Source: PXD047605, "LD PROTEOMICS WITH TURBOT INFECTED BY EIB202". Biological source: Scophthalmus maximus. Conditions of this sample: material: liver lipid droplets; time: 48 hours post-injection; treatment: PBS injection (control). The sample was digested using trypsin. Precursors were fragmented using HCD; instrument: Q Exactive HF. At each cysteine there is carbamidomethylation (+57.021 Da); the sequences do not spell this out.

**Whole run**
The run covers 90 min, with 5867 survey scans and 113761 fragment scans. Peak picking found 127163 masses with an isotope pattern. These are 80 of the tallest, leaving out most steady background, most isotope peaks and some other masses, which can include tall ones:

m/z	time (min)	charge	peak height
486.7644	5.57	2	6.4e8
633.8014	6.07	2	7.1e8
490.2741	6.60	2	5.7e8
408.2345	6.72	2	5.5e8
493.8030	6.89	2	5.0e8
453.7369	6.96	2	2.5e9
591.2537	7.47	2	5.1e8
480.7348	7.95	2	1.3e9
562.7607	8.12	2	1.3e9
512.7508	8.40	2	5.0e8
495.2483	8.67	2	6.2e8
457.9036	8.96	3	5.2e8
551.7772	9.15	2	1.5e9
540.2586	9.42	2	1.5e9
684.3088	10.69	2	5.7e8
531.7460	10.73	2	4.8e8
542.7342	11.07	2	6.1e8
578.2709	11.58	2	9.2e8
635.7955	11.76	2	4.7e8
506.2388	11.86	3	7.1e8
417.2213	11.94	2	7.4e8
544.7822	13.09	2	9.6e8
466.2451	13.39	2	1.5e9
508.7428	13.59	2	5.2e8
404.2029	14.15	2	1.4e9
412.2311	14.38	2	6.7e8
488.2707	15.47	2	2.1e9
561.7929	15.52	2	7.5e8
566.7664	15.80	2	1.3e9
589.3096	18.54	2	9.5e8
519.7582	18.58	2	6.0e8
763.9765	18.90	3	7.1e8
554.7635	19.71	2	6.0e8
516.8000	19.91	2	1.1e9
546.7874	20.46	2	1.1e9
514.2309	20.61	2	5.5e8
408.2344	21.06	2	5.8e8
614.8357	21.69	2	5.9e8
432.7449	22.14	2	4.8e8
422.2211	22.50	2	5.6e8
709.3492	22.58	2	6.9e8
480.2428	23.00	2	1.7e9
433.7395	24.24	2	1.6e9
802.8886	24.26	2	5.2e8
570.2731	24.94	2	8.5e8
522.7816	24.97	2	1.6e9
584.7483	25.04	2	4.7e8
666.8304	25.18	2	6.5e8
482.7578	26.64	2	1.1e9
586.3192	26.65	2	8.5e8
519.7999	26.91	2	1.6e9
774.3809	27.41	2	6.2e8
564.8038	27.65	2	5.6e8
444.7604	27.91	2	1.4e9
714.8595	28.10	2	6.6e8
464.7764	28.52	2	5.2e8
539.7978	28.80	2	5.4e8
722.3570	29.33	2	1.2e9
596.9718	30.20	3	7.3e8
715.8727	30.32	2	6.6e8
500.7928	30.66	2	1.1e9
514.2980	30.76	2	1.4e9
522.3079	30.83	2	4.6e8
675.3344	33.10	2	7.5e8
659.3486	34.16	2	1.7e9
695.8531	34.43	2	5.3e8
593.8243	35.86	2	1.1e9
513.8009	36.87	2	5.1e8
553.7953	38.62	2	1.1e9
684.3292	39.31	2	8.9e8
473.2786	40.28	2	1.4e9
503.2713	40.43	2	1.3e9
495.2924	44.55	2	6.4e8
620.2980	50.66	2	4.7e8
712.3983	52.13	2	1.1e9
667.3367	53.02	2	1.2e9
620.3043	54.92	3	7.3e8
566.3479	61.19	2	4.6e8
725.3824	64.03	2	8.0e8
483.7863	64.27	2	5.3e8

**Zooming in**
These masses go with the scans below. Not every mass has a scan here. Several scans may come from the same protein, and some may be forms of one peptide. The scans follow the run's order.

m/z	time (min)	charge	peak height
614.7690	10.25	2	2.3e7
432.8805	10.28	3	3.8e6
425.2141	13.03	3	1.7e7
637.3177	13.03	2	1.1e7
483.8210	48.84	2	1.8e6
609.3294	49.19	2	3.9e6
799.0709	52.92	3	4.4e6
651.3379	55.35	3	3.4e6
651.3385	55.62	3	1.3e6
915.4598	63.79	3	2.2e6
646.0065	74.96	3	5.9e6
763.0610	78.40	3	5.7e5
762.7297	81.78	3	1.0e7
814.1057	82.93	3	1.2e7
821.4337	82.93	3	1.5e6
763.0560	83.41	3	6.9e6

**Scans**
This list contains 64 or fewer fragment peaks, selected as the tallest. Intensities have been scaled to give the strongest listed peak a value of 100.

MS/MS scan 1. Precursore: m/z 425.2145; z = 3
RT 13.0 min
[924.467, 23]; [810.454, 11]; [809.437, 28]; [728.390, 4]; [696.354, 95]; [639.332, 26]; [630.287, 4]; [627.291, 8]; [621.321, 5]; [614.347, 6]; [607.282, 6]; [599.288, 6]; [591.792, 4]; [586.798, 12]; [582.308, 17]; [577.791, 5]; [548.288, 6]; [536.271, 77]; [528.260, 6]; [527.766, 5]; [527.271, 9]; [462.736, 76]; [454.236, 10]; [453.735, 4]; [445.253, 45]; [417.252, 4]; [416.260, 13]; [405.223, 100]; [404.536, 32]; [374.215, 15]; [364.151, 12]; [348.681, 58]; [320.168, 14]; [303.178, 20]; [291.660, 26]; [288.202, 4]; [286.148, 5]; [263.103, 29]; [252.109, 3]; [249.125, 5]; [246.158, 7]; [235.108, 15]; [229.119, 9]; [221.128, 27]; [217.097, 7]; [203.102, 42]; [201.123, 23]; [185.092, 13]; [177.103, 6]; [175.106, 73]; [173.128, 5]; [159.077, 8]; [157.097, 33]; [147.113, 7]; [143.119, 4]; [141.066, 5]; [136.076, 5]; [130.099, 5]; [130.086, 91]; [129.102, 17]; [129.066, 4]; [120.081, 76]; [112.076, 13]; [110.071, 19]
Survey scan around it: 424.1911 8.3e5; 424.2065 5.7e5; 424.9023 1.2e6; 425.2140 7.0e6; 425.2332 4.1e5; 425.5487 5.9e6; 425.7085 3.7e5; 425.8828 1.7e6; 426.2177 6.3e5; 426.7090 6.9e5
Ions assigned:
- 246.158: y2
- 374.215: y3
- 445.253: y4
- 582.308: y5
- 291.660: y5²⁺
- 639.332: y6
- 320.168: y6²⁺
- 696.354: y7
- 348.681: y7²⁺
- 809.437: y8
- 405.223: y8²⁺
- 924.467: y9
- 462.736: y9²⁺
- 536.271: y10²⁺
- 586.798: y11²⁺
- 203.102: b2
- 453.735: y9-H2O²⁺
- 527.271: y10-H2O²⁺
- 577.791: y11-H2O²⁺
- 185.092: b2-H2O
- 175.106: a2
- 201.123: DL-CO internal
- 221.128: TF-CO internal
- 229.119: DL internal
- 235.108: FD-CO internal
- 249.125: TF internal
- 252.109: GGH internal
- 263.103: FD internal
- 364.151: TFD internal
- 110.071: Imm-H
- 120.081: Imm-F
Top hit: TTFDLGGHAQAR
Assignment confidence: confident
Close rivals: none
Protein: small monomeric GTPase (sar1b, A0A8D3A2N6)

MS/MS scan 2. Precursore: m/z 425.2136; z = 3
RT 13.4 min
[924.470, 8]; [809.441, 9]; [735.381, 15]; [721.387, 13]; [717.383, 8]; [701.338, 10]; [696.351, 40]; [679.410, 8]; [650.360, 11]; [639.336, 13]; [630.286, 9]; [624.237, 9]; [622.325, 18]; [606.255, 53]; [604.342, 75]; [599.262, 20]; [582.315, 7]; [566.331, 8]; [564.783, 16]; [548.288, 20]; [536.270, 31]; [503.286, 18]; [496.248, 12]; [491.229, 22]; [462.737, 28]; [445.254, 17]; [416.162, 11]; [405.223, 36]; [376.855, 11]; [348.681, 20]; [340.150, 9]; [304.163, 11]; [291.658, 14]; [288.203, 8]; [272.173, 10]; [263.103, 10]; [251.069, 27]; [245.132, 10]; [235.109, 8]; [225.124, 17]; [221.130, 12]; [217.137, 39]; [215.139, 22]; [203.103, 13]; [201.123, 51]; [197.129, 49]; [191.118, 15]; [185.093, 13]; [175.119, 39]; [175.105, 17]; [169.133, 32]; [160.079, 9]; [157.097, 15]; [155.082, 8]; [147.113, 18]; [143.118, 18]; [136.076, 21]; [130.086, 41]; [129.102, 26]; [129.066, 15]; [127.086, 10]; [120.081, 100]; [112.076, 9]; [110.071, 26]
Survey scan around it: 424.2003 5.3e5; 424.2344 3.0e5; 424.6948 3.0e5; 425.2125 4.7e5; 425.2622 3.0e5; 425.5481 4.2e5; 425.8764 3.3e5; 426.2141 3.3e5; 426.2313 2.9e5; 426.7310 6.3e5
The same precursor as scan 1 and at about the same time. The peaks in common include scan 1's y6, y7, y7²⁺, y8, y8²⁺, y9, y9²⁺ and y10²⁺.
Ions assigned:
- 175.119: y1
- 445.254: y4
- 582.315: y5
- 291.658: y5²⁺
- 639.336: y6
- 696.351: y7
- 348.681: y7²⁺
- 809.441: y8
- 405.223: y8²⁺
- 924.470: y9
- 462.737: y9²⁺
- 536.270: y10²⁺
- 203.103: b2
- 185.093: b2-H2O
- 175.105: a2
- 110.071: Imm-H
- 120.081: Imm-F
Top hit: TTFDLGGHAQAR
Assignment confidence: confident
Close rivals: none
Protein: small monomeric GTPase (sar1b, A0A8D3A2N6)

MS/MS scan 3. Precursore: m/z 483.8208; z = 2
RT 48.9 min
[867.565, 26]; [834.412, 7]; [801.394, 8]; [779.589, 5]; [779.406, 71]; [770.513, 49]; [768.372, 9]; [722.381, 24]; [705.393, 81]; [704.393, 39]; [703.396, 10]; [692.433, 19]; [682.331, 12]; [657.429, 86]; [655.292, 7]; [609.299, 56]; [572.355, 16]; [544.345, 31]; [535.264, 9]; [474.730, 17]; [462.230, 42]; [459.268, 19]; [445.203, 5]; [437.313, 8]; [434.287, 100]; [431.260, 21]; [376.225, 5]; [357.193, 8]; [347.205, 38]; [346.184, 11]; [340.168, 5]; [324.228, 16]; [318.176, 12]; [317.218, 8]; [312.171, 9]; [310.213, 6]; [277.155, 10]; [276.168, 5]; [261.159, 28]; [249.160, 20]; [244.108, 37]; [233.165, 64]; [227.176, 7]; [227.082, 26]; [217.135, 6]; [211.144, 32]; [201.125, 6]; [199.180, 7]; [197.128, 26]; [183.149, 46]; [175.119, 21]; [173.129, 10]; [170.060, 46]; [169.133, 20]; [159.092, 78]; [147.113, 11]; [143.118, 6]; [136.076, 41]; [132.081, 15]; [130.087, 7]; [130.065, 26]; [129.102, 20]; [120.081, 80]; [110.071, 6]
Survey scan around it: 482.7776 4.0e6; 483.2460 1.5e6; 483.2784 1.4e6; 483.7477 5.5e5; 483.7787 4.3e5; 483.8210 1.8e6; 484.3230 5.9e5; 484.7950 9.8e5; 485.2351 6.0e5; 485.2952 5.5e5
Ions assigned:
- 147.113: y1
- 261.159: y2
- 318.176: y3
- 431.260: y4
- 544.345: y5
- 657.429: y6
- 770.513: y7
- 867.565: y8
- 434.287: y8²⁺
- 197.128: b2
- 310.213: b3
- 129.102: y1-H2O
- 130.087: y1-NH3
- 169.133: a2
- 324.228: PIL internal
- 437.313: PILI internal
Top hit: VPILILGNK
Assignment confidence: confident
Close rivals: none
Protein: small monomeric GTPase (sar1b, A0A8D3A2N6)

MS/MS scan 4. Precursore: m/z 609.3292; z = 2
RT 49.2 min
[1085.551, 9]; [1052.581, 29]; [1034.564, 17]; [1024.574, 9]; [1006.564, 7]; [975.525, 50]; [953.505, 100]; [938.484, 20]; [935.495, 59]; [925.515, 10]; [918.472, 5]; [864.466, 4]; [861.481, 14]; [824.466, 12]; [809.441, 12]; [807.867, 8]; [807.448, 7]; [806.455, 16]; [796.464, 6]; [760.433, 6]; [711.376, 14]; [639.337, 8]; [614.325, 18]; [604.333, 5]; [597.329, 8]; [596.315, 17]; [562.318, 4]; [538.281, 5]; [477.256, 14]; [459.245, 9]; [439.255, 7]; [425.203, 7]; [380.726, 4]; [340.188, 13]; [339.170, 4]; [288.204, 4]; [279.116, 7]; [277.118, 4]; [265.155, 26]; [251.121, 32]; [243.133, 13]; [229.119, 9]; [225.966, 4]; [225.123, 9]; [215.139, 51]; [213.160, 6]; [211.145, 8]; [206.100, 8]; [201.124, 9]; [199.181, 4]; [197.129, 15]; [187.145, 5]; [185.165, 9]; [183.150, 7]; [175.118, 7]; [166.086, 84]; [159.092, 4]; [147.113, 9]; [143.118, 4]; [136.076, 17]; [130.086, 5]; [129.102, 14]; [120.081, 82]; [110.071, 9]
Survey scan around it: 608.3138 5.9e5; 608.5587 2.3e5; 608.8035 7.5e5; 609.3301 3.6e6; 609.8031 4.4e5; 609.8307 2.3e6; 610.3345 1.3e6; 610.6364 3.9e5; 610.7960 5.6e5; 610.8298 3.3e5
Ions assigned:
- 166.086: y1
- 265.155: y2
- 604.333: y5
- 760.433: y6
- 861.481: y7
- 975.525: y8
- 243.133: b2
- 614.325: b5
- 711.376: b6
- 824.466: b7
- 953.505: b8
- 477.256: b8²⁺
- 1052.581: b9
- 225.123: b2-H2O
- 339.170: b3-H2O
- 596.315: b5-H2O
- 806.455: b7-H2O
- 935.495: b8-H2O
- 1034.564: b9-H2O
- 215.139: a2
- 796.464: a7
- 925.515: a8
- 1024.574: a9
- 183.150: PL-CO internal
- 201.124: EV-CO internal
- 211.145: PL internal
- 229.119: EV internal
- 340.188: PLE internal
- 439.255: PLEV internal
- 120.081: Imm-F
Top hit: ELNTRPLEVF
Assignment confidence: confident
Close rivals: none
Protein: small monomeric GTPase (sar1b, A0A8D3A2N6)

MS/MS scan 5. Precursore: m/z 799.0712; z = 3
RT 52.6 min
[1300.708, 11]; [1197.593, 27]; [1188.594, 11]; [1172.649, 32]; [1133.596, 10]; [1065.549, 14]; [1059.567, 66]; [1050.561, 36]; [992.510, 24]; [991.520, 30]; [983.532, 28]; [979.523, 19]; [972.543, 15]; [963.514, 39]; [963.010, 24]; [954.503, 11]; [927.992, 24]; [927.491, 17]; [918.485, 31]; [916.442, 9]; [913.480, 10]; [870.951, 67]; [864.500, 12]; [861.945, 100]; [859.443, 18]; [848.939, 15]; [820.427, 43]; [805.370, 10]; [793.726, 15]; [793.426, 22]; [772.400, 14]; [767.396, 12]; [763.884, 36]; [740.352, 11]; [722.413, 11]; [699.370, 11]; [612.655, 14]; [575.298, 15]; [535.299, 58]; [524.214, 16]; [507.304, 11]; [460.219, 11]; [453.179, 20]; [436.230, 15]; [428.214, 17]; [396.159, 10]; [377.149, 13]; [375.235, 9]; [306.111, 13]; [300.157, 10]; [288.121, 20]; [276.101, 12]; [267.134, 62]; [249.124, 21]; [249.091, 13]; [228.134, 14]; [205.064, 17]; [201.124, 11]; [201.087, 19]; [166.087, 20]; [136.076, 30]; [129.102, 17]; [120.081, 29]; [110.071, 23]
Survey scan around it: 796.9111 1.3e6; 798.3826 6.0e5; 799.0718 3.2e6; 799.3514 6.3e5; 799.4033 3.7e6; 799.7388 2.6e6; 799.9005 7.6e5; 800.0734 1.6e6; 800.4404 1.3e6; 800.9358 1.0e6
Ions assigned:
- 166.087: y1
- 267.134: y2
- 436.230: b4
- 535.299: b5
- 763.884: b14²⁺
- 820.427: b15²⁺
- 870.951: b16²⁺
- 927.491: b17²⁺
- 963.010: b18²⁺
- 991.520: b19²⁺
- 249.124: y2-H2O
- 396.159: y3-H2O
- 453.179: y4-H2O
- 524.214: y5-H2O
- 861.945: b16-H2O²⁺
- 918.485: b17-H2O²⁺
- 954.503: b18-NH3²⁺
- 507.304: a5
- 205.064: GM[Oxidation] internal
- 249.091: M[Oxidation]T internal
- 276.101: AGM[Oxidation] internal
- 306.111: GM[Oxidation]T internal
- 377.149: AGM[Oxidation]T internal
- 110.071: Imm-H
- 120.081: Imm-F
- 927.992: b17²⁺ 13C
- 963.514: b18²⁺ 13C
Top hit: LGQHVPTLHPTSEELTIAGM[Oxidation]TF
Assignment confidence: confident
Close rivals: none
Protein: small monomeric GTPase (sar1b, A0A8D3A2N6)

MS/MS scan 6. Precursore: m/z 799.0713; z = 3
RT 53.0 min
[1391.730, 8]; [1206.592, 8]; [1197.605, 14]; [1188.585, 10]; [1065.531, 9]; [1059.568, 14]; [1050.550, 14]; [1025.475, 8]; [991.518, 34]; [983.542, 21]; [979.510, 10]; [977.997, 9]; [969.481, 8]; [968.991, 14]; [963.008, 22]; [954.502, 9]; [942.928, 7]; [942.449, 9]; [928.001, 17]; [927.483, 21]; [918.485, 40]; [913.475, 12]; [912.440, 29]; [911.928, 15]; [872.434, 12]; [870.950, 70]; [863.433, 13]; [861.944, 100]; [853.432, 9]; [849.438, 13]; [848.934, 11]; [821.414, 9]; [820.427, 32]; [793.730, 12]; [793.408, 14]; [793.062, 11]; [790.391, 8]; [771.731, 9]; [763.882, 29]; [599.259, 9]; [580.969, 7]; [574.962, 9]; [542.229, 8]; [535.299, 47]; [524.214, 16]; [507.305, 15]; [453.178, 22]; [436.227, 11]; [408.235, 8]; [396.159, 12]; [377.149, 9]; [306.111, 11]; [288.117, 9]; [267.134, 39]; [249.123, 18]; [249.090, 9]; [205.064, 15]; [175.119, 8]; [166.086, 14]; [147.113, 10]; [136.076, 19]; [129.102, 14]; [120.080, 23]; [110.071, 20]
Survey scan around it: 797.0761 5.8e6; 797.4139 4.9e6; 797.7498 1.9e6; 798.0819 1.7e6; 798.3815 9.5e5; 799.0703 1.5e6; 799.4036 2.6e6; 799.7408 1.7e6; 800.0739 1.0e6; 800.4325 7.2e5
Same precursor as scan 5 and at about the same time. Recurring here: that scan's b14²⁺, b15²⁺, b16²⁺, b17²⁺, b18²⁺, b19²⁺, y1 and y2.
Ions assigned:
- 166.086: y1
- 267.134: y2
- 542.229: y5
- 436.227: b4
- 535.299: b5
- 983.542: b9
- 763.882: b14²⁺
- 820.427: b15²⁺
- 870.950: b16²⁺
- 927.483: b17²⁺
- 963.008: b18²⁺
- 991.518: b19²⁺
- 249.123: y2-H2O
- 396.159: y3-H2O
- 453.178: y4-H2O
- 524.214: y5-H2O
- 861.944: b16-H2O²⁺
- 918.485: b17-H2O²⁺
- 954.502: b18-NH3²⁺
- 408.235: a4
- 507.305: a5
- 793.062: precursor-H2O³⁺
- 205.064: GM[Oxidation] internal
- 249.090: M[Oxidation]T internal
- 306.111: GM[Oxidation]T internal
- 377.149: AGM[Oxidation]T internal
- 110.071: Imm-H
- 120.080: Imm-F
Top hit: LGQHVPTLHPTSEELTIAGM[Oxidation]TF
Assignment confidence: confident
Close rivals: none
Protein: small monomeric GTPase (sar1b, A0A8D3A2N6)

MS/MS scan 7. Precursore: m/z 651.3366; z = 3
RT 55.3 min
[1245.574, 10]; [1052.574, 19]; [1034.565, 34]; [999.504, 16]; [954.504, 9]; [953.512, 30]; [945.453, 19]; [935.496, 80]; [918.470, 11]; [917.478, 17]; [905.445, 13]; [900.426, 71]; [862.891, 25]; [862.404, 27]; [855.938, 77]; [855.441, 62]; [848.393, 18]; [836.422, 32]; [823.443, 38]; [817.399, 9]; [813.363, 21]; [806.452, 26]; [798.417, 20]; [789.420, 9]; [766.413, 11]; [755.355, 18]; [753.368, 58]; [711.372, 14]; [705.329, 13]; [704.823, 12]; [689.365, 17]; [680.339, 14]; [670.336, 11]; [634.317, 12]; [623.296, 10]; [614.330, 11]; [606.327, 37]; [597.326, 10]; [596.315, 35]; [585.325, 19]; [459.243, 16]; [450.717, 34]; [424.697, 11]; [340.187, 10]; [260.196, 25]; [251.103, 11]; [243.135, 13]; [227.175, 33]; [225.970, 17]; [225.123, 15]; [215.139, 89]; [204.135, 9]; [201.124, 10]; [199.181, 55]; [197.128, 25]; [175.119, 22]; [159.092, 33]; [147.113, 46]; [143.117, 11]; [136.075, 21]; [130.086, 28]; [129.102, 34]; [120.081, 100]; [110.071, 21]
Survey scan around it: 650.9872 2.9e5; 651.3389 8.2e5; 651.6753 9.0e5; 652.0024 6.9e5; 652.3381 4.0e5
Compared with scan 4, this peptide measures about 734.34 Da heavier. Recurring here: scan 4's b2, b5, b6, b8 and b9. Moved by the same mass: that scan's y1 to 900.426 (y7 here), y2 to 999.504 (y8 here).
Ions assigned:
- 147.113: y1
- 260.196: y2
- 606.327: y5
- 753.368: y6
- 900.426: y7
- 450.717: y7²⁺
- 999.504: y8
- 798.417: y13²⁺
- 855.441: y14²⁺
- 243.135: b2
- 614.330: b5
- 711.372: b6
- 953.512: b8
- 1052.574: b9
- 129.102: y1-H2O
- 130.086: y1-NH3
- 689.365: y6-CH4SO
- 789.420: y13-H2O²⁺
- 823.443: y14-CH4SO²⁺
- 225.123: b2-H2O
- 596.315: b5-H2O
- 806.452: b7-H2O
- 935.496: b8-H2O
- 1034.565: b9-H2O
- 215.139: a2
- 340.187: PLE internal
- 120.081: Imm-F
- 855.938: y14²⁺ 13C
Top hit: ELNTRPLEVFM[Oxidation]CSVLK
Assignment confidence: confident
Close rivals: none
Protein: small monomeric GTPase (sar1b, A0A8D3A2N6)

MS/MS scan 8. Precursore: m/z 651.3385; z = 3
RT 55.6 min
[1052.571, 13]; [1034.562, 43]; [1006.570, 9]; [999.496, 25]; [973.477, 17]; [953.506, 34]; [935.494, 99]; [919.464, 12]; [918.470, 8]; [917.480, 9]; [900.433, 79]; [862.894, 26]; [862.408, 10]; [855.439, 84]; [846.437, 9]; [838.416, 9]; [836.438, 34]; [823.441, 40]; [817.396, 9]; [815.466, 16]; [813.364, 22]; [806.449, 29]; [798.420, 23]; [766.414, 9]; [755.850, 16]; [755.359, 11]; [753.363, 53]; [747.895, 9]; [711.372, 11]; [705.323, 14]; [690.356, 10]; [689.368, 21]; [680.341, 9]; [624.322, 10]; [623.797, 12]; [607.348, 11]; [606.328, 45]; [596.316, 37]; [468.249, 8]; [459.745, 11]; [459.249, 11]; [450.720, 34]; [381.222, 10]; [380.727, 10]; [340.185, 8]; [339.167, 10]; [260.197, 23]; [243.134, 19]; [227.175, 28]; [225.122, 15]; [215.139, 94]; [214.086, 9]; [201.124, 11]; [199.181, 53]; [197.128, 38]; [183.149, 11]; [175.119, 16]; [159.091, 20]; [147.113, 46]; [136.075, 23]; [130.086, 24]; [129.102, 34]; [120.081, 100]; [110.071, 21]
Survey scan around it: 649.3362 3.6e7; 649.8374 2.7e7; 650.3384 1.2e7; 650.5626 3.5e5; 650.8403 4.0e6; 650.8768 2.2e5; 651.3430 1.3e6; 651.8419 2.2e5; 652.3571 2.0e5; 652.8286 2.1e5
Same precursor as scan 7 and at about the same time. Shared peaks include that scan's y2, y5, y6, y7, y7²⁺, y8, y13²⁺ and y14²⁺.
Ions assigned:
- 147.113: y1
- 260.197: y2
- 606.328: y5
- 753.363: y6
- 900.433: y7
- 450.720: y7²⁺
- 999.496: y8
- 747.895: y12²⁺
- 798.420: y13²⁺
- 855.439: y14²⁺
- 243.134: b2
- 711.372: b6
- 953.506: b8
- 1052.571: b9
- 129.102: y1-H2O
- 130.086: y1-NH3
- 689.368: y6-CH4SO
- 836.438: y7-CH4SO
- 766.414: y13-CH4SO²⁺
- 823.441: y14-CH4SO²⁺
- 846.437: y14-H2O²⁺
- 225.122: b2-H2O
- 339.167: b3-H2O
- 596.316: b5-H2O
- 806.449: b7-H2O
- 935.494: b8-H2O
- 468.249: b8-H2O²⁺
- 1034.562: b9-H2O
- 215.139: a2
- 340.185: PLE internal
- 120.081: Imm-F
Top hit: ELNTRPLEVFM[Oxidation]CSVLK
Assignment confidence: confident
Close rivals: none
Protein: small monomeric GTPase (sar1b, A0A8D3A2N6)

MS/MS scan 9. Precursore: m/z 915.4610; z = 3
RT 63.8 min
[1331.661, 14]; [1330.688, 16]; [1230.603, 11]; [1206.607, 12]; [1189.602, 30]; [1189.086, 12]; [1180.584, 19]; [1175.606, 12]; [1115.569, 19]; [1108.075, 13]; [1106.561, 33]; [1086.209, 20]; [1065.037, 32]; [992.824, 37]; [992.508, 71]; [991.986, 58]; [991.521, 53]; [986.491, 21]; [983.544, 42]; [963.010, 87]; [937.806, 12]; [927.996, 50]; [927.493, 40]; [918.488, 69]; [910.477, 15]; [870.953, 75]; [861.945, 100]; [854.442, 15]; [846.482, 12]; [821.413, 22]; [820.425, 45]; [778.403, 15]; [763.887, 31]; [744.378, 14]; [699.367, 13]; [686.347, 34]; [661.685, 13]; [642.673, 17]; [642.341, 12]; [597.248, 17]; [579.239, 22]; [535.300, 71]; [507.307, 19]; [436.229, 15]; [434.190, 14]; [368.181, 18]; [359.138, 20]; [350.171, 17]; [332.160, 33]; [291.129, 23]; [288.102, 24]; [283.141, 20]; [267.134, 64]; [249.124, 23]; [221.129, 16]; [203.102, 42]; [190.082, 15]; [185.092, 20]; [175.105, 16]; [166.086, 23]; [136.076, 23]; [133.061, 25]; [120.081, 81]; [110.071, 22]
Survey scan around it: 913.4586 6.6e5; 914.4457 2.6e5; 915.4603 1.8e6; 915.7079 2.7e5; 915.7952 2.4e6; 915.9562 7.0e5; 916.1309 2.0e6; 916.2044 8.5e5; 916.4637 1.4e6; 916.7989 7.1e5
Relative to scan 6, the neutral mass is about 349.17 Da heavier. Recurring here: that scan's b14²⁺, b15²⁺, b16²⁺, b17²⁺, b18²⁺, b19²⁺, y1 and y2.
Ions assigned:
- 166.086: y1
- 267.134: y2
- 368.181: y3
- 436.229: b4
- 535.300: b5
- 846.482: b8
- 983.544: b9
- 699.367: b13²⁺
- 763.887: b14²⁺
- 820.425: b15²⁺
- 870.953: b16²⁺
- 927.493: b17²⁺
- 963.010: b18²⁺
- 991.521: b19²⁺
- 1065.037: b20²⁺
- 1115.569: b21²⁺
- 1189.086: b22²⁺
- 249.124: y2-H2O
- 350.171: y3-H2O
- 861.945: b16-H2O²⁺
- 918.488: b17-H2O²⁺
- 1106.561: b21-H2O²⁺
- 1180.584: b22-NH3²⁺
- 1230.603: b23-H2O²⁺
- 507.307: a5
- 185.092: TT-H2O internal
- 203.102: TT internal
- 110.071: Imm-H
- 120.081: Imm-F
- 927.996: b17²⁺ 13C
Top hit: LGQHVPTLHPTSEELTIAGM[Oxidation]TFTTF
Assignment confidence: confident
Close rivals: none
Protein: small monomeric GTPase (sar1b, A0A8D3A2N6)

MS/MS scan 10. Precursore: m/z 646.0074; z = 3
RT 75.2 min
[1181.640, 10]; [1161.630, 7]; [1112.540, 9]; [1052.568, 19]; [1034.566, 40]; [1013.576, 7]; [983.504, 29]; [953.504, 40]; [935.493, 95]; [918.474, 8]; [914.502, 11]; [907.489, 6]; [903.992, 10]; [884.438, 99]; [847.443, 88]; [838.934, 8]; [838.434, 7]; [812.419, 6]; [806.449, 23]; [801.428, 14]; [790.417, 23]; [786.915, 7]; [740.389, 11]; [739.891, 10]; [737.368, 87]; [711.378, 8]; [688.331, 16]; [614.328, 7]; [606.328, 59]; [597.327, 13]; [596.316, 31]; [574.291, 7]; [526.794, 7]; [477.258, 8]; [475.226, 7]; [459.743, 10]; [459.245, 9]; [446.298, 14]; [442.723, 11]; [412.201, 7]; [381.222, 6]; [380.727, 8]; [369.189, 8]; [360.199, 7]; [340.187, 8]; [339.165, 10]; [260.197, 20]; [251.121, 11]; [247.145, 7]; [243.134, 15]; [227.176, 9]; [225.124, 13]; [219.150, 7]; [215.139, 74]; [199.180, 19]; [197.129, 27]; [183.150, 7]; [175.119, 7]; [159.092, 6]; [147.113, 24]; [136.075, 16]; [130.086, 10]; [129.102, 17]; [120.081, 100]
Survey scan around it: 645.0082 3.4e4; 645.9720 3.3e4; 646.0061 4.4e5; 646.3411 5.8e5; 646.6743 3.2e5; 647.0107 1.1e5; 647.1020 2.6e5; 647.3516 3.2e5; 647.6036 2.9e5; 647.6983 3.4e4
Compared with scan 7, the neutral mass is about 15.99 Da lighter. The peaks in common include that scan's b2, b5, b6, b8, b9, y1, y2 and y5. Moved by the same mass, divided by the ion's charge: that scan's y6 to 737.368, y7 to 884.438, y7²⁺ to 442.723, y8 to 983.504, y13²⁺ to 790.417.
Ions assigned:
- 147.113: y1
- 260.197: y2
- 446.298: y4
- 606.328: y5
- 737.368: y6
- 369.189: y6²⁺
- 884.438: y7
- 442.723: y7²⁺
- 983.504: y8
- 1112.540: y9
- 739.891: y12²⁺
- 790.417: y13²⁺
- 847.443: y14²⁺
- 903.992: y15²⁺
- 243.134: b2
- 614.328: b5
- 711.378: b6
- 953.504: b8
- 477.258: b8²⁺
- 1052.568: b9
- 526.794: b9²⁺
- 129.102: y1-H2O
- 130.086: y1-NH3
- 838.434: y14-H2O²⁺
- 838.934: y14-NH3²⁺
- 225.124: b2-H2O
- 339.165: b3-H2O
- 596.316: b5-H2O
- 806.449: b7-H2O
- 935.493: b8-H2O
- 1034.566: b9-H2O
- 1181.640: b10-H2O
- 215.139: a2
- 219.150: VF-CO internal
- 247.145: VF internal
- 340.187: PLE internal
- 120.081: Imm-F
- 740.389: y12²⁺ 13C
Top hit: ELNTRPLEVFMCSVLK
Assignment confidence: confident
Close rivals: none
Protein: small monomeric GTPase (sar1b, A0A8D3A2N6)

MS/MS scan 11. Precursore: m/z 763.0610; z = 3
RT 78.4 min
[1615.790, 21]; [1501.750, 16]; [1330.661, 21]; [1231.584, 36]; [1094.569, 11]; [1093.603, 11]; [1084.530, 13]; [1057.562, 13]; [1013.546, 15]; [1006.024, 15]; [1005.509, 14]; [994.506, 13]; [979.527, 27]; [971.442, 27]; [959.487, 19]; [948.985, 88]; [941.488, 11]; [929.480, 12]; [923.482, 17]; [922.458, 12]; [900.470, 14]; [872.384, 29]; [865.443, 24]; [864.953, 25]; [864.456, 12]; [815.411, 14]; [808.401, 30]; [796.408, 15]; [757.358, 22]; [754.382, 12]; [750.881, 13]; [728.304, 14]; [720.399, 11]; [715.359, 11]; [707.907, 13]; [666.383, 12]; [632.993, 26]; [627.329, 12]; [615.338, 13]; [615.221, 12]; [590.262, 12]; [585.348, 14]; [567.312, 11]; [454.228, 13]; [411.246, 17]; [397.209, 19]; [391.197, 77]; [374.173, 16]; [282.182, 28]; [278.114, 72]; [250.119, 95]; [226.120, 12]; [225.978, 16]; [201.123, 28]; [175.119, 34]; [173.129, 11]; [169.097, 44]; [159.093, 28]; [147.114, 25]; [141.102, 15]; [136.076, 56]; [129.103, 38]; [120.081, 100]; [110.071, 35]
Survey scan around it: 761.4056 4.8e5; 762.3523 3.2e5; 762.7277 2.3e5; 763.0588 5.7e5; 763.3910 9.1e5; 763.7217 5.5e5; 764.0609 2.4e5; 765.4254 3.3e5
Ions assigned:
- 175.119: y1
- 411.246: y3
- 872.384: y7
- 971.442: y8
- 1084.530: y9
- 1231.584: y10
- 1330.661: y11
- 750.881: y13²⁺
- 1615.790: y14
- 808.401: y14²⁺
- 864.953: y15²⁺
- 900.470: y16²⁺
- 948.985: y17²⁺
- 632.993: y17³⁺
- 1005.509: y18²⁺
- 278.114: b2
- 391.197: b3
- 374.173: b3-NH3
- 250.119: a2
- 141.102: PA-CO internal
- 169.097: PA internal
- 282.182: LPA internal
- 397.209: PAIN[Deamidated] internal
- 454.228: PAIN[Deamidated]G internal
- 567.312: PAIN[Deamidated]GI internal
- 110.071: Imm-H
- 120.081: Imm-F
- 136.076: Imm-Y
Top hit: NYLPAIN[Deamidated]GIVFLVDCADHVR
Assignment confidence: probable
Close rivals: none
Protein: small monomeric GTPase (sar1b, A0A8D3A2N6)

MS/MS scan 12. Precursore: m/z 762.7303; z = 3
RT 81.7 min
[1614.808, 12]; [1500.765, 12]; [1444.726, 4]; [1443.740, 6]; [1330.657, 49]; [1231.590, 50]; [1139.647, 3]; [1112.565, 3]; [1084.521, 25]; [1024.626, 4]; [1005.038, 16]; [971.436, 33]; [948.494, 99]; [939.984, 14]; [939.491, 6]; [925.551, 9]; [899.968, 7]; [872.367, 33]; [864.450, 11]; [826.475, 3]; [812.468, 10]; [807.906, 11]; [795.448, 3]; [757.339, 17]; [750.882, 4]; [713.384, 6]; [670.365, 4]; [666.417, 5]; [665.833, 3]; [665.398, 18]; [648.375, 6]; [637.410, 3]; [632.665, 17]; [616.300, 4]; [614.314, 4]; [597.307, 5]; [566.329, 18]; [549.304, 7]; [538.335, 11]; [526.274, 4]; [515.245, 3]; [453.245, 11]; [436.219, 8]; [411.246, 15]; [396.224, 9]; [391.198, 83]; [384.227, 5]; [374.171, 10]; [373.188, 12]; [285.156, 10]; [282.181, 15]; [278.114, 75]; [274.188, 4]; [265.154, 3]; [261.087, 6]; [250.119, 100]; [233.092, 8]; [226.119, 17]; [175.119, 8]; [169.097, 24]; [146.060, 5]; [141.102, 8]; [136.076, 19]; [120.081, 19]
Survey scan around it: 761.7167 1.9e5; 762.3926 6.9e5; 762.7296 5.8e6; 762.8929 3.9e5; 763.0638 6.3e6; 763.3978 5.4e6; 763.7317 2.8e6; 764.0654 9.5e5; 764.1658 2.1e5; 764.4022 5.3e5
Against scan 11, the neutral mass is about 0.99 Da lighter. Shared peaks include scan 11's y1, y3, y7, y8, y9, y10, y11 and y13²⁺. Shifted by that mass, divided by the ion's charge: scan 11's y14 to 1614.808, y14²⁺ to 807.906, y15²⁺ to 864.450, y16²⁺ to 899.968, y17²⁺ to 948.494.
Ions assigned:
- 175.119: y1
- 274.188: y2
- 411.246: y3
- 526.274: y4
- 597.307: y5
- 757.339: y6
- 872.367: y7
- 971.436: y8
- 1084.521: y9
- 1231.590: y10
- 616.300: y10²⁺
- 1330.657: y11
- 665.833: y11²⁺
- 1443.740: y12
- 1500.765: y13
- 750.882: y13²⁺
- 1614.808: y14
- 807.906: y14²⁺
- 864.450: y15²⁺
- 899.968: y16²⁺
- 948.494: y17²⁺
- 632.665: y17³⁺
- 1005.038: y18²⁺
- 670.365: y18³⁺
- 278.114: b2
- 391.198: b3
- 939.984: y17-NH3²⁺
- 261.087: b2-NH3
- 373.188: b3-H2O
- 374.171: b3-NH3
- 939.491: b9-NH3
- 250.119: a2
- 141.102: PA-CO internal
- 169.097: PA internal
- 282.181: LPA internal
- 285.156: ING internal
- 384.227: NGIV internal
- 396.224: PAIN internal
- 453.245: PAING internal
- 566.329: PAINGI internal
- 120.081: Imm-F
- 136.076: Imm-Y
Top hit: NYLPAINGIVFLVDCADHVR
Assignment confidence: confident
Close rivals: none
Protein: small monomeric GTPase (sar1b, A0A8D3A2N6)

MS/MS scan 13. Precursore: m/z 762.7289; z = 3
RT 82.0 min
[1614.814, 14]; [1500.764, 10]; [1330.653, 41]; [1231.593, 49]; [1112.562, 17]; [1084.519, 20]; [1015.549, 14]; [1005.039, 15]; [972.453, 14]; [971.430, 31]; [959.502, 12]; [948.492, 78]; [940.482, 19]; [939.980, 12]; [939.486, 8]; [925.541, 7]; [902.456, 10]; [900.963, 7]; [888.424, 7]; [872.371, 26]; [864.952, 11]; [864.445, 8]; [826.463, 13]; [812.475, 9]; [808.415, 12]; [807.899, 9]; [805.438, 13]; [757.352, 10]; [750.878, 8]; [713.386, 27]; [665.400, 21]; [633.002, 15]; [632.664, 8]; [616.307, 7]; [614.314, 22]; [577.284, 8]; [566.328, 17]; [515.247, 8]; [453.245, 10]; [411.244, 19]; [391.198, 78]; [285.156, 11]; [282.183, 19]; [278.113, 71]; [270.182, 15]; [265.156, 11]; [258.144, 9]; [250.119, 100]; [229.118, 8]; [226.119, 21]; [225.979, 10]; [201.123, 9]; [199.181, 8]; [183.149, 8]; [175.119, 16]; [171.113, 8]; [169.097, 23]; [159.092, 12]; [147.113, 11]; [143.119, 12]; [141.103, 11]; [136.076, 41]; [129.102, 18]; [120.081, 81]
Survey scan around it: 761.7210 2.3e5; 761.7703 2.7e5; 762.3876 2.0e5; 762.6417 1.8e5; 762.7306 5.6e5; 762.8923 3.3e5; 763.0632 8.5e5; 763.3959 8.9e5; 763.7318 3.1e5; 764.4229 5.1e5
The same precursor as scan 12 and at about the same time. The peaks in common include scan 12's y13, y13²⁺, y14, y14²⁺, y15²⁺, y17²⁺, y17³⁺ and y18²⁺.
Ions assigned:
- 175.119: y1
- 411.244: y3
- 757.352: y6
- 872.371: y7
- 971.430: y8
- 1084.519: y9
- 1231.593: y10
- 616.307: y10²⁺
- 1330.653: y11
- 1500.764: y13
- 750.878: y13²⁺
- 1614.814: y14
- 807.899: y14²⁺
- 864.445: y15²⁺
- 948.492: y17²⁺
- 632.664: y17³⁺
- 1005.039: y18²⁺
- 278.113: b2
- 391.198: b3
- 939.980: y17-NH3²⁺
- 939.486: b9-NH3
- 250.119: a2
- 141.103: PA-CO internal
- 143.119: GI-CO internal
- 169.097: PA internal
- 171.113: GI internal
- 270.182: GIV internal
- 282.183: LPA internal
- 285.156: ING internal
- 453.245: PAING internal
- 566.328: PAINGI internal
- 120.081: Imm-F
- 136.076: Imm-Y
- 633.002: y17³⁺ 13C
- 864.952: y15²⁺ 13C
- 940.482: y17-NH3²⁺ 13C
Top hit: NYLPAINGIVFLVDCADHVR
Assignment confidence: confident
Close rivals: none
Protein: small monomeric GTPase (sar1b, A0A8D3A2N6)

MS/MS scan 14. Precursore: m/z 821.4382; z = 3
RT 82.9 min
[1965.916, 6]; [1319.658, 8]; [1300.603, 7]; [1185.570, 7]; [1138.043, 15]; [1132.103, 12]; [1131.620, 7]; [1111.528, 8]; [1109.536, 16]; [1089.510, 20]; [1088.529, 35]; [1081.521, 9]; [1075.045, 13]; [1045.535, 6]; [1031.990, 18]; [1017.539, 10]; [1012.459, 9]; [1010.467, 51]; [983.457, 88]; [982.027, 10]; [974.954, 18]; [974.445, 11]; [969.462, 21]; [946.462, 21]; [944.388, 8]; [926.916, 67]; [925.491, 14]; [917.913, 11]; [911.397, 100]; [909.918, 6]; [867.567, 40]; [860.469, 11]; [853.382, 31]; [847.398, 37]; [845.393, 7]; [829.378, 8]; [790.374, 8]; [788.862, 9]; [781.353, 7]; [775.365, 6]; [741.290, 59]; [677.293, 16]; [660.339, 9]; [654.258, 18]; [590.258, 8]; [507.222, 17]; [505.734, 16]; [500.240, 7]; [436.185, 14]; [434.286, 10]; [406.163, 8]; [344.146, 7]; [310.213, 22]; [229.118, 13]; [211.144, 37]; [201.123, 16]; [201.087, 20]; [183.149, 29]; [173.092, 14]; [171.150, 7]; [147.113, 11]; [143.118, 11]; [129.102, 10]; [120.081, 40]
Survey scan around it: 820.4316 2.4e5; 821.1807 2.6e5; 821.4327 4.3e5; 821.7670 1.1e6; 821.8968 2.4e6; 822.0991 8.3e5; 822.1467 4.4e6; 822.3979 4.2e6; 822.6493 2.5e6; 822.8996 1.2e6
Ions assigned:
- 147.113: y1
- 867.567: y8
- 434.286: y8²⁺
- 925.491: y17²⁺
- 982.027: y18²⁺
- 1017.539: y19²⁺
- 1075.045: y20²⁺
- 1131.620: y21²⁺
- 201.087: b2
- 500.240: b5
- 845.393: b8
- 129.102: y1-H2O
- 173.092: a2
Top hit: AELDALMTDETIGNVPILILGNK with a sodium ion in place of a proton (+21.982 Da) (unlocalised)
Assignment confidence: possible
Close rivals: none
Protein: small monomeric GTPase (sar1b, A0A8D3A2N6), if the peptide is right

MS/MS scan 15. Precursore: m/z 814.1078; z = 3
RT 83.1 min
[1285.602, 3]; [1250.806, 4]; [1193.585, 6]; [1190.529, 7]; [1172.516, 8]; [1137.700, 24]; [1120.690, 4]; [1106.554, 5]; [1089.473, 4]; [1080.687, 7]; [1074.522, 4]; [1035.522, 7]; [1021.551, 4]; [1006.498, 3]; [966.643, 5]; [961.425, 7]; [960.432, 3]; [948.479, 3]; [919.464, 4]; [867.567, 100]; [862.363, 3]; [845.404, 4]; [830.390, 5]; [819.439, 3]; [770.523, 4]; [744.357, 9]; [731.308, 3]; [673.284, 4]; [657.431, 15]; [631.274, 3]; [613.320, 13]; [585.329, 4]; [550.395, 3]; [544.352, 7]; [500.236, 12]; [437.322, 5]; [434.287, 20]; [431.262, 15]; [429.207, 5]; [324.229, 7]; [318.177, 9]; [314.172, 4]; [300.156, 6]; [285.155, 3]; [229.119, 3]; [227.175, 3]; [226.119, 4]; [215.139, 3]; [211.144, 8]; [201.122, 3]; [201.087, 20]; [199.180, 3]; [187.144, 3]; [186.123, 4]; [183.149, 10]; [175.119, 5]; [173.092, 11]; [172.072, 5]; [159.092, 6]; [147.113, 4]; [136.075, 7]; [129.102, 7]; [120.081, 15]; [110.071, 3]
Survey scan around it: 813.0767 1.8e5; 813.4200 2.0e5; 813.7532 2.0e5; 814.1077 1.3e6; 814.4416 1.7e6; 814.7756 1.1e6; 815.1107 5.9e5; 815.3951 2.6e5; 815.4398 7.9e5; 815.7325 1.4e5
Relative to scan 3, this peptide measures about 1473.67 Da heavier. Shared peaks include that scan's y1, y3, y4, y5, y6, y8 and y8²⁺.
Ions assigned:
- 147.113: y1
- 318.177: y3
- 431.262: y4
- 544.352: y5
- 657.431: y6
- 867.567: y8
- 434.287: y8²⁺
- 966.643: y9
- 1080.687: y10
- 1137.700: y11
- 201.087: b2
- 314.172: b3
- 500.236: b5
- 613.320: b6
- 744.357: b7
- 845.404: b8
- 960.432: b9
- 1089.473: b10
- 1190.529: b11
- 129.102: y1-H2O
- 1172.516: b11-H2O
- 1285.602: b12-H2O
- 173.092: a2
- 585.329: a6
- 172.072: GN internal
- 183.149: PI-CO internal
- 187.144: TI-CO internal
- 199.180: IL-CO internal
- 201.122: LD-CO internal
- 211.144: PI internal
- 215.139: TI internal
- 227.175: IL internal
- 229.119: LD internal
- 285.155: IGN internal
- 300.156: LDA internal
- 324.229: PIL internal
- 550.395: PILIL internal
Top hit: AELDALMTDETIGNVPILILGNK
Assignment confidence: confident
Close rivals: none
Protein: small monomeric GTPase (sar1b, A0A8D3A2N6)

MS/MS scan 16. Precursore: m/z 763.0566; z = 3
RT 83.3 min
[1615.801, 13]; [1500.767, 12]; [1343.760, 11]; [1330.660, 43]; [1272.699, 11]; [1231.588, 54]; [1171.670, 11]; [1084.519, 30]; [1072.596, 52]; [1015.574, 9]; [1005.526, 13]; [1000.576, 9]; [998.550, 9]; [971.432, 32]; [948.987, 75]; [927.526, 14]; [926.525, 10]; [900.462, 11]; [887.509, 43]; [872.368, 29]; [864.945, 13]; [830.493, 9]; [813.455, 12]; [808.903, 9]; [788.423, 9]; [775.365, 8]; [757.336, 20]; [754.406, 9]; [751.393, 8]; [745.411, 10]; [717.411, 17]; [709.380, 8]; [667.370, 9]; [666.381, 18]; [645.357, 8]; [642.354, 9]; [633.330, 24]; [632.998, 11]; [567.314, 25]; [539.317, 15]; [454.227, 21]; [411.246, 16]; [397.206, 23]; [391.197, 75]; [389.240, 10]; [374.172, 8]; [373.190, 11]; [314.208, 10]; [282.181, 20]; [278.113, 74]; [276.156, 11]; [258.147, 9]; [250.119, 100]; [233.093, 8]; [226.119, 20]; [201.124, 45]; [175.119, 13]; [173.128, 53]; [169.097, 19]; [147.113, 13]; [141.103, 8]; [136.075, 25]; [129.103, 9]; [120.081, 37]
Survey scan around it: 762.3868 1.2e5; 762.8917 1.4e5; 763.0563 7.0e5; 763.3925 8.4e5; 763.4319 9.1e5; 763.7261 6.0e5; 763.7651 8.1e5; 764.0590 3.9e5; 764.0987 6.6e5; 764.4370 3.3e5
Same precursor as scan 11, but 5 min later. Recurring here: scan 11's y9, y10, y11, y14, y15²⁺, y16²⁺, y17²⁺ and y18²⁺.
Ions assigned:
- 175.119: y1
- 411.246: y3
- 757.336: y6
- 872.368: y7
- 971.432: y8
- 1084.519: y9
- 1231.588: y10
- 1330.660: y11
- 1500.767: y13
- 1615.801: y14
- 864.945: y15²⁺
- 900.462: y16²⁺
- 948.987: y17²⁺
- 1005.526: y18²⁺
- 278.113: b2
- 391.197: b3
- 373.190: b3-H2O
- 374.172: b3-NH3
- 250.119: a2
- 141.103: PA-CO internal
- 169.097: PA internal
- 282.181: LPA internal
- 397.206: PAIN[Deamidated] internal
- 454.227: PAIN[Deamidated]G internal
- 567.314: PAIN[Deamidated]GI internal
- 120.081: Imm-F
- 136.075: Imm-Y
Top hit: NYLPAIN[Deamidated]GIVFLVDCADHVR
Assignment confidence: confident
Close rivals: none
Protein: small monomeric GTPase (sar1b, A0A8D3A2N6)

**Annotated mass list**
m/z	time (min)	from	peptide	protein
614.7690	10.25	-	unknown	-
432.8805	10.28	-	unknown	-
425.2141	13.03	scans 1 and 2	TTFDLGGHAQAR	sar1b
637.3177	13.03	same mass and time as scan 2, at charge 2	TTFDLGGHAQAR	sar1b
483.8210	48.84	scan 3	VPILILGNK	sar1b
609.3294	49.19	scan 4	ELNTRPLEVF	sar1b
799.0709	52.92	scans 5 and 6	LGQHVPTLHPTSEELTIAGM[Oxidation]TF	sar1b
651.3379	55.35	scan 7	ELNTRPLEVFM[Oxidation]CSVLK	sar1b
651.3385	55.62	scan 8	ELNTRPLEVFM[Oxidation]CSVLK	sar1b
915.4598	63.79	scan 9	LGQHVPTLHPTSEELTIAGM[Oxidation]TFTTF	sar1b
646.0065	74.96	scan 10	ELNTRPLEVFMCSVLK	sar1b
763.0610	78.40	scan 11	NYLPAIN[Deamidated]GIVFLVDCADHVR	sar1b
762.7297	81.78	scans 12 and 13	NYLPAINGIVFLVDCADHVR	sar1b
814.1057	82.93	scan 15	AELDALMTDETIGNVPILILGNK	sar1b
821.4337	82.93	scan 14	AELDALMTDETIGNVPILILGNK and a sodium ion in place of a proton (+21.982 Da), position not fixed by the fragments (only a guess)	sar1b, if the peptide is right
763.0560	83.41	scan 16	NYLPAIN[Deamidated]GIVFLVDCADHVR	sar1b

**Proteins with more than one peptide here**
- Scans 1, 2, 3, 4, 5, 6, 7, 8, 9, 10, 11, 12, 13, 15 and 16: 8 peptides of small monomeric GTPase (sar1b, A0A8D3A2N6). These scans cover residues 100-133, 138-157, 163-185 and 217-232 of its 248 residues. Scan 14 may belong here too.